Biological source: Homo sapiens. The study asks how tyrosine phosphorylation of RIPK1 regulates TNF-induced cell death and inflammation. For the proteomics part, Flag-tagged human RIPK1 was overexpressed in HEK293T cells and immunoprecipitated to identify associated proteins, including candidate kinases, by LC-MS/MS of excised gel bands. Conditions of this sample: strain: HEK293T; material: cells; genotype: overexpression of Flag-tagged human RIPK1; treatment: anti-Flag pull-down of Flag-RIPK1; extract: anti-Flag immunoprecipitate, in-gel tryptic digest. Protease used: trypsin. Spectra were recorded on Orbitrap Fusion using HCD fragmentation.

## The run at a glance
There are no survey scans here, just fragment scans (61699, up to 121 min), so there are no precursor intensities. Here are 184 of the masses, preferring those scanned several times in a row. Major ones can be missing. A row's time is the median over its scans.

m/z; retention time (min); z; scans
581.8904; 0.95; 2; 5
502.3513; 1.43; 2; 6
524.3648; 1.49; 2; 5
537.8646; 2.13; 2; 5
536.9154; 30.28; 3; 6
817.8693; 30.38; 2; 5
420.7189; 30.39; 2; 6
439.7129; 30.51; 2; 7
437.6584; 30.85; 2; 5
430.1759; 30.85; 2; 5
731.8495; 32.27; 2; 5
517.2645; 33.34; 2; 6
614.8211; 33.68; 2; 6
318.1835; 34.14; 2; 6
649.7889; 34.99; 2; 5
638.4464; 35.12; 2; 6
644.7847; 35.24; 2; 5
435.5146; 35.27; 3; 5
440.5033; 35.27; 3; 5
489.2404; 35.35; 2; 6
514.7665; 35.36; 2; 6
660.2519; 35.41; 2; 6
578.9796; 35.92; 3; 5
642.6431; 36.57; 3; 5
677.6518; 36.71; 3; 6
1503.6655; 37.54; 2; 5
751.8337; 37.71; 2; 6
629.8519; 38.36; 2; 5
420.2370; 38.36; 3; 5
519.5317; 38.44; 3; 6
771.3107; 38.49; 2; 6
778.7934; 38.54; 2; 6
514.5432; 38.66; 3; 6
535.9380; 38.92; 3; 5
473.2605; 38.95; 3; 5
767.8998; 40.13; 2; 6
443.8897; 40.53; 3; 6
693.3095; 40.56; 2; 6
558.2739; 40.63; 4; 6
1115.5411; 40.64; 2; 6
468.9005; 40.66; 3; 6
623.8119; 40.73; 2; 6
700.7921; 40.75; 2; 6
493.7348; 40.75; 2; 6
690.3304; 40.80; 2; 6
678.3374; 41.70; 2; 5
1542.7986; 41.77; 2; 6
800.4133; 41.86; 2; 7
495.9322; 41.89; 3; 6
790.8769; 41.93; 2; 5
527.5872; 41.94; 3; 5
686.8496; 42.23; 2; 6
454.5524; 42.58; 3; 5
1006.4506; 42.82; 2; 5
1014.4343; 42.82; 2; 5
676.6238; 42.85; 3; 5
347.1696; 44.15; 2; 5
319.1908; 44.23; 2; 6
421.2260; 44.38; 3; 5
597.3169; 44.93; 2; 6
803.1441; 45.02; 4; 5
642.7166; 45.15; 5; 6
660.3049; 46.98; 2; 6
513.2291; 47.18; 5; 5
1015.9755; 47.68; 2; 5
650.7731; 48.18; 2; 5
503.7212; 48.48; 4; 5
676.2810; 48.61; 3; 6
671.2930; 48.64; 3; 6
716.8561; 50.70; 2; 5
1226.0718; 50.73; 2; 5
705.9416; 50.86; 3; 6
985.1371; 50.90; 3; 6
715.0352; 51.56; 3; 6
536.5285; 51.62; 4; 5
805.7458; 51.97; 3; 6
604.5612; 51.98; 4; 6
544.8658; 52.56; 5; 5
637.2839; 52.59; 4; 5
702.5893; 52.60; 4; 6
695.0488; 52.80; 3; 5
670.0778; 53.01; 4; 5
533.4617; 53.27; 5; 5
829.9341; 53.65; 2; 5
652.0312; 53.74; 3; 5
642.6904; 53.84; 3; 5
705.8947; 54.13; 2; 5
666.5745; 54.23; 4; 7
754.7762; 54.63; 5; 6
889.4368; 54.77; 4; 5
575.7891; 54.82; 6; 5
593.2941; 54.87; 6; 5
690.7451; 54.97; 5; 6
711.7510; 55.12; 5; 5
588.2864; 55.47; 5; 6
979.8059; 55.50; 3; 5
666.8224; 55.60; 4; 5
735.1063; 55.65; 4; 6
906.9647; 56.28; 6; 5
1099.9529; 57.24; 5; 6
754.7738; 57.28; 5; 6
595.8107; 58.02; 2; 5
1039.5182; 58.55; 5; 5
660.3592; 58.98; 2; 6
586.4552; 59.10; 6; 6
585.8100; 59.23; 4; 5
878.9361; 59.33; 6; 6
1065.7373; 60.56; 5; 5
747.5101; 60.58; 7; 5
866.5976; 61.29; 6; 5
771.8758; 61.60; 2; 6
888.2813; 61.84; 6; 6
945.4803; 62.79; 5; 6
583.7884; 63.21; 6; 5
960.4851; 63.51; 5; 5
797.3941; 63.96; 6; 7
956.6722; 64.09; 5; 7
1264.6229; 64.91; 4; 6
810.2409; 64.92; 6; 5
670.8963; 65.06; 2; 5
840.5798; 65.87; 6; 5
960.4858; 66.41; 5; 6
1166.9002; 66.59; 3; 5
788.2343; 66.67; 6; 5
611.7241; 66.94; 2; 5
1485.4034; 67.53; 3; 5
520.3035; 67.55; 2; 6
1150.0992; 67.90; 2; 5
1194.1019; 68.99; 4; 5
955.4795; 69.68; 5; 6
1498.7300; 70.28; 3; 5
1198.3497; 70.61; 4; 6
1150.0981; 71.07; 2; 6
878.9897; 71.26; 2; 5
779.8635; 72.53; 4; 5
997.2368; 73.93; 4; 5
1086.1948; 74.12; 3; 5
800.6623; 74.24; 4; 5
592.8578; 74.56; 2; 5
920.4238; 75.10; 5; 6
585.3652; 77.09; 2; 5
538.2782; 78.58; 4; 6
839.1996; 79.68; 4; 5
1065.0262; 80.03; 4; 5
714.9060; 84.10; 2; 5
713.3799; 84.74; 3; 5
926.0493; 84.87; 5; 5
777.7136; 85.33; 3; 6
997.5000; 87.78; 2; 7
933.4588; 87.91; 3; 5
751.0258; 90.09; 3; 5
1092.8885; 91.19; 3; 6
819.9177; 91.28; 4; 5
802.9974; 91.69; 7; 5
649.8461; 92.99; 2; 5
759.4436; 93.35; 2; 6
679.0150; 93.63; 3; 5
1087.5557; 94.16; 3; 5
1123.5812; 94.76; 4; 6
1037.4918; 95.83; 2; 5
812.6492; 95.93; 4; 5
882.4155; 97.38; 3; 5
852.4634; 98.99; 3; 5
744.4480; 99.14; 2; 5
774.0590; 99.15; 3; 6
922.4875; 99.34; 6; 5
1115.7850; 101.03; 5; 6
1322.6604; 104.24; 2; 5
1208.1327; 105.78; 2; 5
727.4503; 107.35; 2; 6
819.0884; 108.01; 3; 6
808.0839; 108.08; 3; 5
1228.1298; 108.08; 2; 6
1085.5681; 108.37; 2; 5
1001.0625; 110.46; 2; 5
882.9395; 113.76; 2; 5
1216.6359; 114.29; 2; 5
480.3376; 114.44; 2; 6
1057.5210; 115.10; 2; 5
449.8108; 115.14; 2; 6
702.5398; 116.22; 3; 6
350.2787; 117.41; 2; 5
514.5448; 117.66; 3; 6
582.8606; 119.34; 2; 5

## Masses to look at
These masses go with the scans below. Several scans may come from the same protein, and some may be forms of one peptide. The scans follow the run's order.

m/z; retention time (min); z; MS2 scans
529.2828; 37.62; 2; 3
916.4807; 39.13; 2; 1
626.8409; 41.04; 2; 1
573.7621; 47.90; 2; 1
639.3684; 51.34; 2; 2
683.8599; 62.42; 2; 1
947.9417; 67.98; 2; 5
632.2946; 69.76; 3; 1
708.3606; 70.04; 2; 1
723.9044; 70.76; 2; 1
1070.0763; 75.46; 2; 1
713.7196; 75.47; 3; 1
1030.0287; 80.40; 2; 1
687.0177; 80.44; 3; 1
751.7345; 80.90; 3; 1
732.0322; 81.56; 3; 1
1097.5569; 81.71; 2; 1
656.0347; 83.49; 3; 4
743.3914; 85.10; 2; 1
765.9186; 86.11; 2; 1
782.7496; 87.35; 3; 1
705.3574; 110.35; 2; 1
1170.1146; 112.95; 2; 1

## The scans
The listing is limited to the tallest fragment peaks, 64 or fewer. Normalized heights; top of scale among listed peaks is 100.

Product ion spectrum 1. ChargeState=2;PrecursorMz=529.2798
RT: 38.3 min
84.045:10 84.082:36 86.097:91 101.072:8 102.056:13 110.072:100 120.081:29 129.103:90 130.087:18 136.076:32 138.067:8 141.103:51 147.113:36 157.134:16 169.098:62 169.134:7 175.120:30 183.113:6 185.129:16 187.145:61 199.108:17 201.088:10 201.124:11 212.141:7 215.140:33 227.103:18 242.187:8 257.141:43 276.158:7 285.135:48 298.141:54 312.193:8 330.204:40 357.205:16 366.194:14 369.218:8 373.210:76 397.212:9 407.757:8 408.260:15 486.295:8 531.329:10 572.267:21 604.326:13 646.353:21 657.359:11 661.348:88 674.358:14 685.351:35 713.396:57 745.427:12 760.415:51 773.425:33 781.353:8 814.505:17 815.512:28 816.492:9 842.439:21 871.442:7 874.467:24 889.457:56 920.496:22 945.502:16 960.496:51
Fragment ions: 147.11 -> y_1, 276.16 -> y_2, 373.21 -> y_3, 486.30 -> y_4, 674.36 -> y_6, 773.43 -> y_7, 920.50 -> y_8, 285.14 -> b_2, 572.27 -> b_5, 685.35 -> b_6, 129.10 -> y_1-H2O, 130.09 -> y_1-NH3, 366.19 -> b_3-H2O, 257.14 -> a_2, 657.36 -> a_6, 84.05 -> imm E-H2O, 84.08 -> imm K-NH3, 86.10 -> imm L/I, 102.06 -> imm E, 110.07 -> imm H, 120.08 -> imm F
Best match: HFVGMLPEK 99%
Probably mixed in: IAEVDASVVR/2 at m/z 529.80, with 175.12 -> y_1, 185.13 -> b_2, 531.33 -> y_5, 646.35 -> y_6, 745.43 -> y_7, 874.47 -> y_8, 945.50 -> y_9

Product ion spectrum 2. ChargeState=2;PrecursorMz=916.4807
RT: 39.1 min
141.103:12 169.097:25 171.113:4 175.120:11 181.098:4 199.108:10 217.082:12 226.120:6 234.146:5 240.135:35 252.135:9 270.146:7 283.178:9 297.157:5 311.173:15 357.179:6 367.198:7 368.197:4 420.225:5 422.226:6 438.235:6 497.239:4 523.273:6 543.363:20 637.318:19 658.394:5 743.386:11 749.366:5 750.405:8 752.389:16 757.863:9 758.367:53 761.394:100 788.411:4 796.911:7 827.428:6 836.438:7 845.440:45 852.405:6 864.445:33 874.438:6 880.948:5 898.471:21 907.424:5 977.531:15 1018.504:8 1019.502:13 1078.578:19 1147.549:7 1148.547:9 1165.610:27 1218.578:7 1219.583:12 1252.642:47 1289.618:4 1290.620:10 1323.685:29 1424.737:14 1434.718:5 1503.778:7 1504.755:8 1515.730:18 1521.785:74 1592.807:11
Fragment ions: 234.15 -> y_2, 422.23 -> y_4, 523.27 -> y_5, 637.32 -> y_6, 750.41 -> y_7, 864.45 -> y_8, 977.53 -> y_9, 1078.58 -> y_10, 1165.61 -> y_11, 1252.64 -> y_12, 1323.69 -> y_13, 1424.74 -> y_14, 1521.79 -> y_15, 761.39 -> y_15²⁺, 1592.81 -> y_16, 796.91 -> y_16²⁺, 845.44 -> y_17²⁺, 240.14 -> b_3, 311.17 -> b_4, 1503.78 -> y_15-H2O, 1504.76 -> y_15-NH3, 752.39 -> y_15-H2O²⁺, 836.44 -> y_17-H2O²⁺, 283.18 -> a_4, 141.10 -> internal AP-CO, 169.10 -> internal AP, 171.11 -> internal PT-CO, 181.10 -> internal PT-H2O, 199.11 -> internal PT, 252.14 -> internal APT-H2O, 270.15 -> internal APT, 357.18 -> internal PTAS, 367.20 -> internal PAPT, 438.24 -> internal PAPTA
Best match: AAPAPTASSTININTSTSK 99%

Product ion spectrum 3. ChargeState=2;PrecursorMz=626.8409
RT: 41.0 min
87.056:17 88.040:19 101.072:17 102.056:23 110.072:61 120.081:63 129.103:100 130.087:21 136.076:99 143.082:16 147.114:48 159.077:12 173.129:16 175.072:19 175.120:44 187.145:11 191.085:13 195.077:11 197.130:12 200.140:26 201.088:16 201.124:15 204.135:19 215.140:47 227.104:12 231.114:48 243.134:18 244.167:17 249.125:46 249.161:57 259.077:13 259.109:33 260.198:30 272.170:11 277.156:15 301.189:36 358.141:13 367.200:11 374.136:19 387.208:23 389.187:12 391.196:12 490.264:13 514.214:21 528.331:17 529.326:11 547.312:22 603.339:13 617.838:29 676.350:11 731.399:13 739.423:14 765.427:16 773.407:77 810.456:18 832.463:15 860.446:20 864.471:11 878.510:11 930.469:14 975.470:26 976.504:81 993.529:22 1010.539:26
Fragment ions: 175.12 -> y_1, 391.20 -> y_3, 490.26 -> y_4, 603.34 -> y_5, 731.40 -> y_6, 832.46 -> y_7, 976.50 -> y_9, 277.16 -> b_2, 249.16 -> a_2, 101.07 -> imm Q, 102.06 -> imm E, 136.08 -> imm Y
Best match: YLGSTQLVSER 90%

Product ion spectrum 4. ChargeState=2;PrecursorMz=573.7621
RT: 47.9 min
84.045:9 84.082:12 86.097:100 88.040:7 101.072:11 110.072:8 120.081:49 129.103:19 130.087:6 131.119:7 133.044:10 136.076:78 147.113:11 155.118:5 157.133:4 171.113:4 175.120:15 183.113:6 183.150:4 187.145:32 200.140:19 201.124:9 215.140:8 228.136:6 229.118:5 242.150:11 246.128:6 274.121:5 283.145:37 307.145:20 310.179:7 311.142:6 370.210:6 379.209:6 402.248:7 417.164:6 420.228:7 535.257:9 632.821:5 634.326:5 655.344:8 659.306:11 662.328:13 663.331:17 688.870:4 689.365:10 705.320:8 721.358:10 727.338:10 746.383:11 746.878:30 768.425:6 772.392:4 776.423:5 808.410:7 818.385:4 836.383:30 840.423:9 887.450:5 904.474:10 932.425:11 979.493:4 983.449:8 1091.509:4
Fragment ions: 147.11 -> y_1, 307.15 -> y_2, 420.23 -> y_3, 535.26 -> y_4, 634.33 -> y_5, 721.36 -> y_6, 836.38 -> y_7, 983.45 -> y_8, 311.14 -> b_2, 129.10 -> y_1-H2O, 130.09 -> y_1-NH3, 283.15 -> a_2, 201.12 -> internal DI-CO, 229.12 -> internal DI, 246.13 -> internal IC[+57.0215]-CO, 274.12 -> internal IC[+57.0215], 417.16 -> internal DSVD, 84.08 -> imm K-NH3, 86.10 -> imm L/I, 88.04 -> imm D, 120.08 -> imm F, 133.04 -> imm C(cam), 136.08 -> imm Y
Best match: YFDSVDIC[+57.0215]K 99%

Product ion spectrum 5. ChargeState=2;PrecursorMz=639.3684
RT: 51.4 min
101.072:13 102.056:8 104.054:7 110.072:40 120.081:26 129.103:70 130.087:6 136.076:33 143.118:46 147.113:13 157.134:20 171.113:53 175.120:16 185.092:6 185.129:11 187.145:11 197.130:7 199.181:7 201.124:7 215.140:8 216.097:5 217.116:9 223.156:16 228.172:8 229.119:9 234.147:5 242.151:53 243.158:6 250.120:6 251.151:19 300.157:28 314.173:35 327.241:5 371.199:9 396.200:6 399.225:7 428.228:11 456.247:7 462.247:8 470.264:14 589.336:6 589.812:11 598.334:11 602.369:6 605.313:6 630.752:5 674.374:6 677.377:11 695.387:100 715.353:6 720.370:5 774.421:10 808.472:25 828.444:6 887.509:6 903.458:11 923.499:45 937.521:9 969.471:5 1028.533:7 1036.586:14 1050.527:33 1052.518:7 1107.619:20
Fragment ions: 147.11 -> y_1, 234.15 -> y_2, 428.23 -> y_4, 598.33 -> y_6, 695.39 -> y_7, 808.47 -> y_8, 923.50 -> y_9, 1036.59 -> y_10, 1107.62 -> y_11, 171.11 -> b_2, 242.15 -> b_3, 470.26 -> b_5, 129.10 -> y_1-H2O, 130.09 -> y_1-NH3, 217.12 -> y_2-NH3, 677.38 -> y_7-H2O, 143.12 -> a_2, 157.13 -> internal AI-CO, 185.13 -> internal AI, 201.12 -> internal ID-CO, 229.12 -> internal ID, 300.16 -> internal AID, 399.23 -> internal VAID, 462.25 -> internal PGLGH, 110.07 -> imm H
Best match: AVAIDLPGLGHSK 99%

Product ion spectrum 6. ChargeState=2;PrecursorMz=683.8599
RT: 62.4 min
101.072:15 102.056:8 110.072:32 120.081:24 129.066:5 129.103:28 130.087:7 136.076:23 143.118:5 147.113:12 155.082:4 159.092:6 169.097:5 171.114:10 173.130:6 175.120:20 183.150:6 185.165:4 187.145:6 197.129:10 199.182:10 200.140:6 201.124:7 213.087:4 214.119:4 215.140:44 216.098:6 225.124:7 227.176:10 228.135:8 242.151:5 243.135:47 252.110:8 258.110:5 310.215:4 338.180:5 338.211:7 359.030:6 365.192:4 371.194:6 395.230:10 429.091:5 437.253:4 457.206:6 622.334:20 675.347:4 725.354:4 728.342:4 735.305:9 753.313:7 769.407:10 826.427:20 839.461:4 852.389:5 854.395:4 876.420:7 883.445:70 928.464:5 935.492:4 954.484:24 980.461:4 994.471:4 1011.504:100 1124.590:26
Fragment ions: 175.12 -> y_1, 338.18 -> y_2, 437.25 -> y_3, 622.33 -> y_5, 769.41 -> y_6, 826.43 -> y_7, 883.45 -> y_8, 954.48 -> y_9, 1011.50 -> y_10, 1124.59 -> y_11, 243.14 -> b_2, 994.47 -> y_10-NH3, 225.12 -> b_2-H2O, 338.21 -> b_3-H2O, 395.23 -> b_4-H2O, 102.06 -> a_1, 215.14 -> a_2, 675.35 -> precursor-NH3²⁺, 129.07 -> internal GA, 143.12 -> internal IG-CO, 171.11 -> internal IG, 199.18 -> internal LI-CO, 200.14 -> internal QV-CO, 227.18 -> internal LI, 228.14 -> internal QV, 242.15 -> internal IGA, 101.07 -> imm Q, 120.08 -> imm F, 136.08 -> imm Y
Best match: ELIGAGGFGQVYR 99%

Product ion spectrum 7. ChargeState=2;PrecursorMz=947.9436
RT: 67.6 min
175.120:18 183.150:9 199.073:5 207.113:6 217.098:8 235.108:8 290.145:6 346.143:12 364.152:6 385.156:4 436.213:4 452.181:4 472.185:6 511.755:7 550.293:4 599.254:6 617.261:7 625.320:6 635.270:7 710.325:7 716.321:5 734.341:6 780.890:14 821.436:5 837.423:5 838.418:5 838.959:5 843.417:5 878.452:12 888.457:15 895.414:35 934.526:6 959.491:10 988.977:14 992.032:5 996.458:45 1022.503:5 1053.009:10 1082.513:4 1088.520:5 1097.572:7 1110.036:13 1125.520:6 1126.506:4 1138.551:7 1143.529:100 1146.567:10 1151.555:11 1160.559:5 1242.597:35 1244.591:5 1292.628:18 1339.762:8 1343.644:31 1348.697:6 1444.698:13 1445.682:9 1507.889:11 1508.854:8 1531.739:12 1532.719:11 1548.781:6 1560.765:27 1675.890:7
Fragment ions: 175.12 -> y_1, 290.15 -> y_2, 550.29 -> y_4, 710.33 -> y_5, 895.41 -> y_7, 996.46 -> y_8, 1143.53 -> y_9, 1242.60 -> y_10, 1343.64 -> y_11, 1444.70 -> y_12, 1531.74 -> y_13, 235.11 -> b_2, 364.15 -> b_3, 1125.52 -> y_9-H2O, 1126.51 -> y_9-NH3, 217.10 -> b_2-H2O, 346.14 -> b_3-H2O, 635.27 -> b_6-H2O, 734.34 -> b_7-H2O, 207.11 -> a_2
Best match: FSESTTVFTGQC[+57.0215]FIDR 99%

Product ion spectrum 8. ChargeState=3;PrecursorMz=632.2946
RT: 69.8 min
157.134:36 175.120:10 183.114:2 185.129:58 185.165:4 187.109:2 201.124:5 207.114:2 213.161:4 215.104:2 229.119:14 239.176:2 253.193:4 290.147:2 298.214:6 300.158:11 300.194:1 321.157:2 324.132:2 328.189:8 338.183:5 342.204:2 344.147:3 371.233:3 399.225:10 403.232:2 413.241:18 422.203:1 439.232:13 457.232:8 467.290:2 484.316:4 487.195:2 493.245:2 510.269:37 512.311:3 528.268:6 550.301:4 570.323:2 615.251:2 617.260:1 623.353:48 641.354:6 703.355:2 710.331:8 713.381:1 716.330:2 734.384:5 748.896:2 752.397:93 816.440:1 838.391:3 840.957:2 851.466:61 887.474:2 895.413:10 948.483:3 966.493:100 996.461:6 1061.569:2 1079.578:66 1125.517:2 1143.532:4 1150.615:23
The same neutral mass as scan 7, at another charge, but 2 min later. The peaks in common include scan 7's y_1, y_2, y_4, y_5, y_7, y_8 and y_9.
Fragment ions: 175.12 -> y_1, 290.15 -> y_2, 403.23 -> y_3, 550.30 -> y_4, 710.33 -> y_5, 838.39 -> y_6, 895.41 -> y_7, 996.46 -> y_8, 1143.53 -> y_9, 1125.52 -> y_9-H2O, 207.11 -> a_2
Best match: FSESTTVFTGQC[+57.0215]FIDR 90%

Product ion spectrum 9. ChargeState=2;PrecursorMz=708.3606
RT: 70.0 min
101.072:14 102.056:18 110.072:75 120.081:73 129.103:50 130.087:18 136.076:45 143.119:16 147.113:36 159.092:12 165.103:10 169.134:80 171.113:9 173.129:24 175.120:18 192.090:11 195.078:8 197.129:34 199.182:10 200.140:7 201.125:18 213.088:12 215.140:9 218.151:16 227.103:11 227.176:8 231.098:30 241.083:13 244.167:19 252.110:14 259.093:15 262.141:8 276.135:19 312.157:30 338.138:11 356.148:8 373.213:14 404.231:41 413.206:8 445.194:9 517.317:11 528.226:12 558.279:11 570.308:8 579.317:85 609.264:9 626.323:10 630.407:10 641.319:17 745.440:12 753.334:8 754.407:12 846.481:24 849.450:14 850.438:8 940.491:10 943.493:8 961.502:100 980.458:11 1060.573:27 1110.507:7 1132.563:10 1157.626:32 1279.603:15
Fragment ions: 147.11 -> y_1, 218.15 -> y_2, 404.23 -> y_3, 517.32 -> y_4, 630.41 -> y_5, 373.21 -> y_6²⁺, 846.48 -> y_7, 961.50 -> y_8, 1060.57 -> y_9, 1157.63 -> y_10, 579.32 -> y_10²⁺, 259.09 -> b_2, 356.15 -> b_3, 129.10 -> y_1-H2O, 130.09 -> y_1-NH3, 200.14 -> y_2-H2O, 201.13 -> y_2-NH3, 943.49 -> y_8-H2O, 570.31 -> y_10-H2O²⁺, 241.08 -> b_2-H2O, 338.14 -> b_3-H2O, 102.06 -> a_1, 231.10 -> a_2, 169.13 -> internal PV-CO, 197.13 -> internal PV, 199.18 -> internal LI-CO, 227.10 -> internal EP, 227.18 -> internal LI, 312.16 -> internal PVD, 413.21 -> internal PVDT, 445.19 -> internal DTDL, 641.32 -> internal PVDTDL, 159.09 -> imm W
Best match: EEPVDTDLIWAK 99%

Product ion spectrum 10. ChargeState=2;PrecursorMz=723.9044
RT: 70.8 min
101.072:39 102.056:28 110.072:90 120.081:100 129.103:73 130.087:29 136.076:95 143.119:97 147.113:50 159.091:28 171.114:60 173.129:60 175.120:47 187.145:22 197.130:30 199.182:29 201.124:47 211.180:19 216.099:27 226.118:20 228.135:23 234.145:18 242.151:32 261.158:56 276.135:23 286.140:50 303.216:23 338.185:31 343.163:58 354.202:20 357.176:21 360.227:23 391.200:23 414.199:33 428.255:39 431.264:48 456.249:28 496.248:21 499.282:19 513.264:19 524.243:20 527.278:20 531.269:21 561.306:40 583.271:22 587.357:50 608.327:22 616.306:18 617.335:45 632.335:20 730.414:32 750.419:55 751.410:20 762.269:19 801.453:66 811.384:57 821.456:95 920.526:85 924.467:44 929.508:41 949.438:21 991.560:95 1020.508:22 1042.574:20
Fragment ions: 147.11 -> y_1, 261.16 -> y_2, 360.23 -> y_3, 431.26 -> y_4, 587.36 -> y_6, 750.42 -> y_7, 821.46 -> y_8, 920.53 -> y_9, 991.56 -> y_10, 171.11 -> b_2, 286.14 -> b_3, 343.16 -> b_4, 456.25 -> b_5, 129.10 -> y_1-H2O, 130.09 -> y_1-NH3, 143.12 -> a_2, 428.26 -> a_5, 228.14 -> internal GVA, 242.15 -> internal GLA, 391.20 -> internal VAYG, 136.08 -> imm Y
Best match: GIDGLAVAYGVAVNK 99%

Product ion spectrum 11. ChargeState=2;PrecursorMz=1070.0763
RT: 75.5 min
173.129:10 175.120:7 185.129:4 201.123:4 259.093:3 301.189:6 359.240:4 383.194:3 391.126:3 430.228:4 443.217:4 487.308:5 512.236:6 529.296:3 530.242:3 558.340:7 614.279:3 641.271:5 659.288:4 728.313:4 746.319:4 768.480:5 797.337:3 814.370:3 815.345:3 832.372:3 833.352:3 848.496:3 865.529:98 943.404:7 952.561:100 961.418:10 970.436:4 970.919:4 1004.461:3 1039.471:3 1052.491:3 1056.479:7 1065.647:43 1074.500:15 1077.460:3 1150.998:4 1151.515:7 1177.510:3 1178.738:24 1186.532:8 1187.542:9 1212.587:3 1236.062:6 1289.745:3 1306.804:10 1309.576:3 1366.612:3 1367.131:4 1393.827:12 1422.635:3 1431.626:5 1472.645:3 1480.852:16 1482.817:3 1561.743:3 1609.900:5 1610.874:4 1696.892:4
Fragment ions: 175.12 -> y_1, 359.24 -> y_3, 487.31 -> y_4, 558.34 -> y_5, 768.48 -> y_7, 865.53 -> y_8, 952.56 -> y_9, 1065.65 -> y_10, 1178.74 -> y_11, 1306.80 -> y_12, 1393.83 -> y_13, 1480.85 -> y_14, 1609.90 -> y_15, 1696.89 -> y_16, 185.13 -> b_2, 443.22 -> b_4, 530.24 -> b_5, 659.29 -> b_6, 746.32 -> b_7, 833.35 -> b_8, 961.42 -> b_9, 1074.50 -> b_10, 848.50 -> y_8-NH3, 1289.75 -> y_12-NH3, 512.24 -> b_5-H2O, 641.27 -> b_6-H2O, 728.31 -> b_7-H2O, 815.35 -> b_8-H2O, 943.40 -> b_9-H2O, 1056.48 -> b_10-H2O, 173.13 -> internal IS-CO, 201.12 -> internal IS, 259.09 -> internal EE
Best match: ALEESESSQLISPPLAQAIR 99%

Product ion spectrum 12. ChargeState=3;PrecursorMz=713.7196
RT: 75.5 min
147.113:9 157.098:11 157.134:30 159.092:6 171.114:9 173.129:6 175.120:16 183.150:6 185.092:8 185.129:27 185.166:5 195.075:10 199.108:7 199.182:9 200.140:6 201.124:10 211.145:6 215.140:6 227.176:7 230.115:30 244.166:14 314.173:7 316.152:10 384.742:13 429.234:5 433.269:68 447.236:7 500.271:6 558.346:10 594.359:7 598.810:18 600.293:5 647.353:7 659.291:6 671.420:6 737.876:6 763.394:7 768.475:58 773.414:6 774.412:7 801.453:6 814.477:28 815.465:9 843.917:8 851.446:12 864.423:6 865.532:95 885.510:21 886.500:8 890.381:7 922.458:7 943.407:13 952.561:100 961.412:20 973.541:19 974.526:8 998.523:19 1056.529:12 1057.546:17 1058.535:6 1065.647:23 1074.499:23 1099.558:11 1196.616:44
Same neutral mass as scan 11, in a different charge state and at about the same time. The peaks in common include scan 11's b_6, b_9, b_10, y_1, y_7, y_8, y_9 and y_10.
Fragment ions: 175.12 -> y_1, 671.42 -> y_6, 768.48 -> y_7, 384.74 -> y_7²⁺, 865.53 -> y_8, 433.27 -> y_8²⁺, 952.56 -> y_9, 1065.65 -> y_10, 185.13 -> b_2, 314.17 -> b_3, 659.29 -> b_6, 961.41 -> b_9, 1074.50 -> b_10, 943.41 -> b_9-H2O, 157.13 -> a_2, 157.10 -> internal SP-CO, 173.13 -> internal IS-CO, 183.15 -> internal PL-CO, 185.09 -> internal SP, 199.18 -> internal LI-CO, 201.12 -> internal IS, 211.15 -> internal PL, 227.18 -> internal LI
Best match: ALEESESSQLISPPLAQAIR 99%

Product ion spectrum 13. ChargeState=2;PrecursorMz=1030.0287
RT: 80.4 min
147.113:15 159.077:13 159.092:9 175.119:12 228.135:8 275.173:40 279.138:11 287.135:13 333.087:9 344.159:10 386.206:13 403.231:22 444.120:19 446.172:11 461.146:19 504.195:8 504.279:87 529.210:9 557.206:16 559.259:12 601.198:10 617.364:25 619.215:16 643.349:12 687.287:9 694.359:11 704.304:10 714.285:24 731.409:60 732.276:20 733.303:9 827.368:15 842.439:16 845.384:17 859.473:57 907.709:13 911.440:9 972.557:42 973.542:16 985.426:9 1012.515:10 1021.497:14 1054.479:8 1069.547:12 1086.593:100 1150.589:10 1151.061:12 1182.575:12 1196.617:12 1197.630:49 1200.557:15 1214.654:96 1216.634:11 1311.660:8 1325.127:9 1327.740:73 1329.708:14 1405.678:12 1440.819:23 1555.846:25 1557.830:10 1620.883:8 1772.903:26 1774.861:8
Fragment ions: 147.11 -> y_1, 275.17 -> y_3, 403.23 -> y_4, 504.28 -> y_5, 617.36 -> y_6, 731.41 -> y_7, 859.47 -> y_8, 972.56 -> y_9, 1086.59 -> y_10, 1214.65 -> y_11, 1327.74 -> y_12, 1440.82 -> y_13, 1555.85 -> y_14, 1772.90 -> y_16, 159.08 -> b_2, 287.14 -> b_3, 344.16 -> b_4, 504.20 -> b_5, 619.22 -> b_6, 845.38 -> b_8, 386.21 -> y_4-NH3, 842.44 -> y_8-NH3, 1197.63 -> y_11-NH3, 601.20 -> b_6-H2O, 714.29 -> b_7-H2O, 827.37 -> b_8-H2O, 1182.58 -> b_11-H2O, 1021.50 -> precursor-NH3²⁺, 228.14 -> internal NL, 333.09 -> internal GC[+57.0215]D, 446.17 -> internal GC[+57.0215]DL, 461.15 -> internal QGC[+57.0215]D
Best match: SAQGC[+57.0215]DLLQNLQNITQGAK 90%

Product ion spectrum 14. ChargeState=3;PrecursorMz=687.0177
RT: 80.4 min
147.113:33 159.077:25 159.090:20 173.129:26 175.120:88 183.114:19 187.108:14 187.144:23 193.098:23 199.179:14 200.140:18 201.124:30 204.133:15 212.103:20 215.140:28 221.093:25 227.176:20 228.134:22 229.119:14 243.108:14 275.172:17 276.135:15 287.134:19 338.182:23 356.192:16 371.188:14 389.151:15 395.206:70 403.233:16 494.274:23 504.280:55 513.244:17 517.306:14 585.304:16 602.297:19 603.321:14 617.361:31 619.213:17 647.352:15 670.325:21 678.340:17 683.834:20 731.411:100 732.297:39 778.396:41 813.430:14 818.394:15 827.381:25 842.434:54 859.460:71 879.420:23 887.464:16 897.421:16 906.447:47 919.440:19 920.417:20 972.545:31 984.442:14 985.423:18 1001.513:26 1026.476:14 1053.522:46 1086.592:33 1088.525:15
Same neutral mass as scan 13, in a different charge state and at about the same time. The peaks in common include scan 13's y_3, y_4, y_5, y_6, y_7, y_8, y_9 and y_10.
Fragment ions: 147.11 -> y_1, 275.17 -> y_3, 403.23 -> y_4, 504.28 -> y_5, 617.36 -> y_6, 731.41 -> y_7, 859.46 -> y_8, 972.55 -> y_9, 1086.59 -> y_10, 159.08 -> b_2, 287.13 -> b_3, 619.21 -> b_6, 732.30 -> b_7, 200.14 -> y_2-H2O, 201.12 -> y_2-NH3, 842.43 -> y_8-NH3, 827.38 -> b_8-H2O, 356.19 -> internal LQN, 389.15 -> internal C[+57.0215]DL
Best match: SAQGC[+57.0215]DLLQNLQNITQGAK 99%

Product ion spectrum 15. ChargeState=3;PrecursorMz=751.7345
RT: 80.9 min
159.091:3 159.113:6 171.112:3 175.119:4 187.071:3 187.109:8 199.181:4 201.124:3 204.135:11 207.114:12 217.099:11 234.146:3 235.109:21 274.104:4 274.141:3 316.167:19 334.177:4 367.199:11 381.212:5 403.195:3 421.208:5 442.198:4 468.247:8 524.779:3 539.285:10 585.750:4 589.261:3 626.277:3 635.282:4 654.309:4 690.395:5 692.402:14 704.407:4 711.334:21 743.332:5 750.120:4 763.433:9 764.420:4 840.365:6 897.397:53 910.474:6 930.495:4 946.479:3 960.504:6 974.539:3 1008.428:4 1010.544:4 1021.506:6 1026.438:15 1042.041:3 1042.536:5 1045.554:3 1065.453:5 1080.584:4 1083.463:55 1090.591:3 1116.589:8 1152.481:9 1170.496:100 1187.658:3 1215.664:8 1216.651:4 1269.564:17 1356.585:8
Fragment ions: 234.15 -> y_2, 381.21 -> y_3, 692.40 -> y_6, 763.43 -> y_7, 910.47 -> y_8, 960.50 -> y_16²⁺, 1042.04 -> y_17²⁺, 171.11 -> b_2, 334.18 -> b_3, 704.41 -> b_6, 930.50 -> b_8, 1116.59 -> b_9, 1215.66 -> b_10, 974.54 -> y_9-CH4SO, 1021.51 -> y_9-NH3, 316.17 -> b_3-H2O, 1187.66 -> a_10, 159.09 -> imm W, 1042.54 -> y_17²⁺ M+1
Best match: GLYTLRPEWVQM[+15.9949]APTLFSK 99%
Probably mixed in: FSVSGEGEGDATYGK/2 at m/z 752.34, with 204.14 -> y_2, 235.11 -> b_2, 367.20 -> y_3, 421.21 -> b_4, 468.25 -> y_4, 539.29 -> y_5, 654.31 -> y_6, 711.33 -> y_7, 897.40 -> y_9, 1026.44 -> y_10, 1083.46 -> y_11, 1170.50 -> y_12, 1269.56 -> y_13, 1356.59 -> y_14

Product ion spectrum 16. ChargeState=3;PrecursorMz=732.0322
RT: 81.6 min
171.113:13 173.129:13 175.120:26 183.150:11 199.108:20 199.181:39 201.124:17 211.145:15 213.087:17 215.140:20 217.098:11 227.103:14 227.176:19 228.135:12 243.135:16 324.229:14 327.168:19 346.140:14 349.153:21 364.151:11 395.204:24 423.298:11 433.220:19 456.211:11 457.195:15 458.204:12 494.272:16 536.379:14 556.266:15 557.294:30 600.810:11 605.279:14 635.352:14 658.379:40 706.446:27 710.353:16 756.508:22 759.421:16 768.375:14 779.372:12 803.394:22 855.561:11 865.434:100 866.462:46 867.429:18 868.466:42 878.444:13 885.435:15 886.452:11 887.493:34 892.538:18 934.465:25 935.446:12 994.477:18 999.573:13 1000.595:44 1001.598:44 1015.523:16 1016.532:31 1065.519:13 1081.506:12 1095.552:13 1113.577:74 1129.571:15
Fragment ions: 768.38 -> y_6, 865.43 -> y_7, 433.22 -> y_7²⁺, 994.48 -> y_8, 1065.52 -> y_9, 211.15 -> b_2, 324.23 -> b_3, 536.38 -> b_5, 868.47 -> b_8, 1015.52 -> b_9, 1129.57 -> b_10, 183.15 -> a_2, 423.30 -> internal PLIV, 457.20 -> internal EPTE, 556.27 -> internal PTEEV
Best match: IPLIVC[+57.0215]GDFNAEPTEEVYK 98%
Probably mixed in: FSELPTQMFPEGATPAEITK/3 at m/z 732.03, with 364.15 -> b_3, 658.38 -> y_6, 803.39 -> b_7, 1016.53 -> y_10, 1081.51 -> b_9, 1113.58 -> y_11

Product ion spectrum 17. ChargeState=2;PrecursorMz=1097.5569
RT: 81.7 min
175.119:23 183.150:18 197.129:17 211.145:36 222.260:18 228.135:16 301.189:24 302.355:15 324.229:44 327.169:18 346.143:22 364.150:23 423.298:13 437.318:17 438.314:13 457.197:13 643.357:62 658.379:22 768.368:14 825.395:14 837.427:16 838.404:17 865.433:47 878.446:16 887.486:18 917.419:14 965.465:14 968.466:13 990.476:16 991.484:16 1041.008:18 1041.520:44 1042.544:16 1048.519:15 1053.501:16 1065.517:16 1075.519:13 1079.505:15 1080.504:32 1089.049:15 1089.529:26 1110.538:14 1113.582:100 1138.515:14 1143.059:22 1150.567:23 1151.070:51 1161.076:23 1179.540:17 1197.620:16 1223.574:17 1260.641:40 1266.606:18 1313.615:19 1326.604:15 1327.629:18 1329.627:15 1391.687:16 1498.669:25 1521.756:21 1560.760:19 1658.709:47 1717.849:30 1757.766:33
Same neutral mass as scan 16, at another charge and at about the same time. Recurring here: that scan's b_2, b_3, y_6, y_7 and y_9.
Fragment ions: 768.37 -> y_6, 865.43 -> y_7, 1065.52 -> y_9, 1179.54 -> y_10, 1326.60 -> y_11, 1498.67 -> y_13, 1658.71 -> y_14, 1757.77 -> y_15, 1041.01 -> y_18²⁺, 211.15 -> b_2, 324.23 -> b_3, 437.32 -> b_4, 1329.63 -> b_12, 183.15 -> a_2, 423.30 -> internal PLIV, 457.20 -> internal EPTE
Best match: IPLIVC[+57.0215]GDFNAEPTEEVYK 90%

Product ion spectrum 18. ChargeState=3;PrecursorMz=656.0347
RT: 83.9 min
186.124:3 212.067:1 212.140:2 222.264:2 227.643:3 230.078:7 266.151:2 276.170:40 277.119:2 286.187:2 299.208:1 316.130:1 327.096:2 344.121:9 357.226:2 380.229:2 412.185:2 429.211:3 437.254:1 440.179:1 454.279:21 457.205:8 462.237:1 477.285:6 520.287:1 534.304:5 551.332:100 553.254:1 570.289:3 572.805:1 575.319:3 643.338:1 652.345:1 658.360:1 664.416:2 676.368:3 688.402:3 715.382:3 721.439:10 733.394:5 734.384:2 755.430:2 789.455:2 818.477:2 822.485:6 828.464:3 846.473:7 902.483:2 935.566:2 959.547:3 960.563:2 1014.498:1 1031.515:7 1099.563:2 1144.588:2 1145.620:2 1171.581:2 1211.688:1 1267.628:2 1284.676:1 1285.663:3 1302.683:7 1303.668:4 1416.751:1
Fragment ions: nothing assigned
Best match: none found

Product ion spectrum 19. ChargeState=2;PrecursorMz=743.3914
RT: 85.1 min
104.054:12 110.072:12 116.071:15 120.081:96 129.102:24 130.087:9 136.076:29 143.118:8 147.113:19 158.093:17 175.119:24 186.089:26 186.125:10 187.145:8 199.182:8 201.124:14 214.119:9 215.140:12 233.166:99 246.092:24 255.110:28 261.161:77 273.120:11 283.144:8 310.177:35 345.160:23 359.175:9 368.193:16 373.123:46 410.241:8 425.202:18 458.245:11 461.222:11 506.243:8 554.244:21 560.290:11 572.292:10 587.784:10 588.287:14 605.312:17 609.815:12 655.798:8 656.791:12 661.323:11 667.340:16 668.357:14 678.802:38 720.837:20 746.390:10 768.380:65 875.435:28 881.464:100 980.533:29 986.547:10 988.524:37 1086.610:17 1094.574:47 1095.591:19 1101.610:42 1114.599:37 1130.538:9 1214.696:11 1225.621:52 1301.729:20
Fragment ions: 147.11 -> y_1, 310.18 -> y_2, 425.20 -> y_3, 554.24 -> y_4, 667.34 -> y_5, 768.38 -> y_6, 881.46 -> y_7, 980.53 -> y_8, 1094.57 -> y_9, 1225.62 -> y_10, 261.16 -> b_2, 506.24 -> b_4, 605.31 -> b_5, 129.10 -> y_1-H2O, 130.09 -> y_1-NH3, 588.29 -> b_5-NH3, 233.17 -> a_2, 186.13 -> internal NV-CO, 187.15 -> internal IT-CO, 214.12 -> internal NV, 215.14 -> internal IT, 246.09 -> internal MN, 345.16 -> internal MNV, 359.18 -> internal LMN, 458.25 -> internal LMNV, 104.05 -> imm M, 120.08 -> imm F, 136.08 -> imm Y
Best match: FLMNVITIEDYK 99%

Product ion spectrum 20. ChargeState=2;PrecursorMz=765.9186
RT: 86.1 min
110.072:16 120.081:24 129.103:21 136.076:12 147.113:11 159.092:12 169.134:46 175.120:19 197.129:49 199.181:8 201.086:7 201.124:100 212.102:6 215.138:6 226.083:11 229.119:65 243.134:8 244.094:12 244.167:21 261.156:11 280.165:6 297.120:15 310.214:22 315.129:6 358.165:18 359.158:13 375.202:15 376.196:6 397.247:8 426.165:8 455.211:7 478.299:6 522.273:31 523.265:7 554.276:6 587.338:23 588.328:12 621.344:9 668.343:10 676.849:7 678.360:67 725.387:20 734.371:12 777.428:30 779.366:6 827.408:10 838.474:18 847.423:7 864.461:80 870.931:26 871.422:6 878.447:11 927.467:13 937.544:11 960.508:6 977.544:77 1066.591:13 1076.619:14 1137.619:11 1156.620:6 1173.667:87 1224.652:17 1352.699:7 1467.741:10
Fragment ions: 147.11 -> y_1, 261.16 -> y_2, 375.20 -> y_3, 522.27 -> y_4, 621.34 -> y_5, 678.36 -> y_6, 777.43 -> y_7, 864.46 -> y_8, 977.54 -> y_9, 1076.62 -> y_10, 1173.67 -> y_11, 587.34 -> y_11²⁺, 229.12 -> b_2, 358.17 -> b_3, 455.21 -> b_4, 554.28 -> b_5, 1156.62 -> b_11, 129.10 -> y_1-H2O, 847.42 -> y_8-NH3, 960.51 -> y_9-NH3, 201.12 -> a_2, 169.13 -> internal PV-CO, 197.13 -> internal PV, 215.14 -> internal LE-CO, 243.13 -> internal LE, 310.21 -> internal PVL, 397.25 -> internal PVLS, 120.08 -> imm F
Best match: DLEPVLSVGVFNNK 99%

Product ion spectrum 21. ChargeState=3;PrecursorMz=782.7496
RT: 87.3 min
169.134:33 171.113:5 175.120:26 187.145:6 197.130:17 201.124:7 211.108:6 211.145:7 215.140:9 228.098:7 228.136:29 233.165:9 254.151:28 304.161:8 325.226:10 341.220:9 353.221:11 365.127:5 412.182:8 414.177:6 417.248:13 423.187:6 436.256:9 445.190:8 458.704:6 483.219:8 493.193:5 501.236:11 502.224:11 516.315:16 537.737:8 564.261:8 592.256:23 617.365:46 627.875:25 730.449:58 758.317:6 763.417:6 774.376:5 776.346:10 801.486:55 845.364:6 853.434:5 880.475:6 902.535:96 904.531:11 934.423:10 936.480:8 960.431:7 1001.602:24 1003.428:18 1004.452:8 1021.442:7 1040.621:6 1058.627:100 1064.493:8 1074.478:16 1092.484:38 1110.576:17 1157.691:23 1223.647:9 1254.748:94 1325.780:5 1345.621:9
Fragment ions: 175.12 -> y_1, 304.16 -> y_2, 417.25 -> y_3, 516.32 -> y_4, 617.37 -> y_5, 730.45 -> y_6, 801.49 -> y_7, 902.54 -> y_8, 1001.60 -> y_9, 1058.63 -> y_10, 1157.69 -> y_11, 1254.75 -> y_12, 627.88 -> y_12²⁺, 1325.78 -> y_13, 228.14 -> b_2, 445.19 -> b_4, 592.26 -> b_5, 776.35 -> b_7, 934.42 -> b_9, 1021.44 -> b_10, 1092.48 -> b_11, 1345.62 -> b_14, 1040.62 -> y_10-H2O, 211.11 -> b_2-NH3, 845.36 -> b_8-H2O, 1003.43 -> b_10-H2O, 1074.48 -> b_11-H2O, 564.26 -> a_5, 1064.49 -> a_11, 169.13 -> internal PV-CO, 187.15 -> internal LT-CO, 197.13 -> internal PV, 201.12 -> internal VT, 215.14 -> internal LT, 254.15 -> internal PVG, 353.22 -> internal PVGV, 365.13 -> internal GC[+57.0215]F, 501.24 -> internal PSSASA
Best match: VQGC[+57.0215]FPSSASAPVGVTALTVLER 99%

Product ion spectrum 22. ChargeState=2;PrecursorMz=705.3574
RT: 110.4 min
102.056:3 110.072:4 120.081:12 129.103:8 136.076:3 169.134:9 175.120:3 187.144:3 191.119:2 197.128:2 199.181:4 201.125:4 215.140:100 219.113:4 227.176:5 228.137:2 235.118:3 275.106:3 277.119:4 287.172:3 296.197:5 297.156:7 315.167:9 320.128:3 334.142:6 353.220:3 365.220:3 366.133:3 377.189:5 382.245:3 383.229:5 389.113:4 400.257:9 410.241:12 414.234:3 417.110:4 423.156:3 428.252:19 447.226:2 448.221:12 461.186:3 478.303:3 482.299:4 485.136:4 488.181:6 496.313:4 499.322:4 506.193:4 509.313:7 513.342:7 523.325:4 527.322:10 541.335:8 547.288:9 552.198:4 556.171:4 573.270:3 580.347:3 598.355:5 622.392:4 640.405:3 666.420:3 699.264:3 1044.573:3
Fragment ions: 215.14 -> y_2, 366.13 -> y_3, 423.16 -> y_4, 552.20 -> y_5, 699.26 -> y_6, 228.14 -> b_3, 315.17 -> b_4, 428.25 -> b_5, 541.34 -> b_6, 640.41 -> b_7, 1044.57 -> b_11, 197.13 -> y_2-H2O, 297.16 -> b_4-H2O, 410.24 -> b_5-H2O, 523.33 -> b_6-H2O, 622.39 -> b_7-H2O, 287.17 -> a_4, 400.26 -> a_5, 513.34 -> a_6, 191.12 -> internal AF-CO, 199.18 -> internal LI-CO, 201.13 -> internal SL, 219.11 -> internal AF, 227.18 -> internal LI, 277.12 -> internal FE, 334.14 -> internal FEG, 447.23 -> internal VAFE, 485.14 -> internal FEGC[+47.9847], 102.06 -> imm E, 120.08 -> imm F
Best match: LGGSLIVAFEGC[+47.9847]PV 90%

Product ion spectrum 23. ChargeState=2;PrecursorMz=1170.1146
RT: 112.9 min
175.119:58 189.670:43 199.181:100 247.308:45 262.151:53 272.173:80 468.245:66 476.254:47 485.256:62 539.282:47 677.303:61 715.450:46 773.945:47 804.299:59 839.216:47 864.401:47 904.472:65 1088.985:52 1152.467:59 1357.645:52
Fragment ions: nothing assigned
Best match: no peptide assigned

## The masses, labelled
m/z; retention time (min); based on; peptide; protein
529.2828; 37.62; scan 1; HFVGMLPEK; DSTN
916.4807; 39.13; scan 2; AAPAPTASSTININTSTSK; CACUL1
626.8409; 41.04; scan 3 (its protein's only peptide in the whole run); YLGSTQLVSER; APBA3 (rests on one peptide)
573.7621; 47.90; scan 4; YFDSVDIC[+57.0215]K; CAPN15
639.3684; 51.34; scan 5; AVAIDLPGLGHSK; ABHD14B
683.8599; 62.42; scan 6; ELIGAGGFGQVYR; MAP3K21
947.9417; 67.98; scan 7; FSESTTVFTGQC[+57.0215]FIDR; AVD of Gallus gallus, a contaminant
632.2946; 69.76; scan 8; FSESTTVFTGQC[+57.0215]FIDR; AVD of Gallus gallus, a contaminant
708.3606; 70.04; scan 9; EEPVDTDLIWAK; CAPN15
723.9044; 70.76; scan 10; GIDGLAVAYGVAVNK; MAP3K21
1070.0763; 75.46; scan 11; ALEESESSQLISPPLAQAIR; TMPO
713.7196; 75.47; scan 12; ALEESESSQLISPPLAQAIR; TMPO
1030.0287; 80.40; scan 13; SAQGC[+57.0215]DLLQNLQNITQGAK; NOCT
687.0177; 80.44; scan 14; SAQGC[+57.0215]DLLQNLQNITQGAK; NOCT
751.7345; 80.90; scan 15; GLYTLRPEWVQM[+15.9949]APTLFSK; CACUL1
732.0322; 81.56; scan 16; IPLIVC[+57.0215]GDFNAEPTEEVYK; NOCT
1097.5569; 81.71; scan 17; IPLIVC[+57.0215]GDFNAEPTEEVYK; NOCT
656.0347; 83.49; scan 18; no label; -
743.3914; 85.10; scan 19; FLMNVITIEDYK; CACUL1
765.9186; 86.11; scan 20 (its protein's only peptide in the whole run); DLEPVLSVGVFNNK; TOR1B (rests on one peptide)
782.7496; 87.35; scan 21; VQGC[+57.0215]FPSSASAPVGVTALTVLER; CAPN15
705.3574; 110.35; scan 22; LGGSLIVAFEGC[+47.9847]PV; DSTN
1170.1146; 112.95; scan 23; no label; -

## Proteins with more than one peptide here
- Scans 1 and 22: 2 peptides of Destrin (DSTN, P60981). These scans cover residues 70-78 and 152-165 of its 165 residues.
- Scans 2, 15 and 19: 3 peptides of CDK2-associated and cullin domain-containing protein 1 (CACUL1, Q86Y37). These scans cover residues 103-133 and 289-307 of its 369 residues.
- Scans 4, 9 and 21: 3 peptides of Calpain-15 (CAPN15, O75808). These scans cover residues 670-681, 783-791 and 801-823 of its 1086 residues.
- Scans 6 and 10: 2 peptides of Mitogen-activated protein kinase kinase kinase 21 (MAP3K21, Q5TCX8). These scans cover residues 128-140 and 346-360 of its 1036 residues.
- Scans 13, 14, 16 and 17: 2 peptides of Nocturnin (NOCT, Q9UK39). These scans cover residues 298-335 of its 431 residues.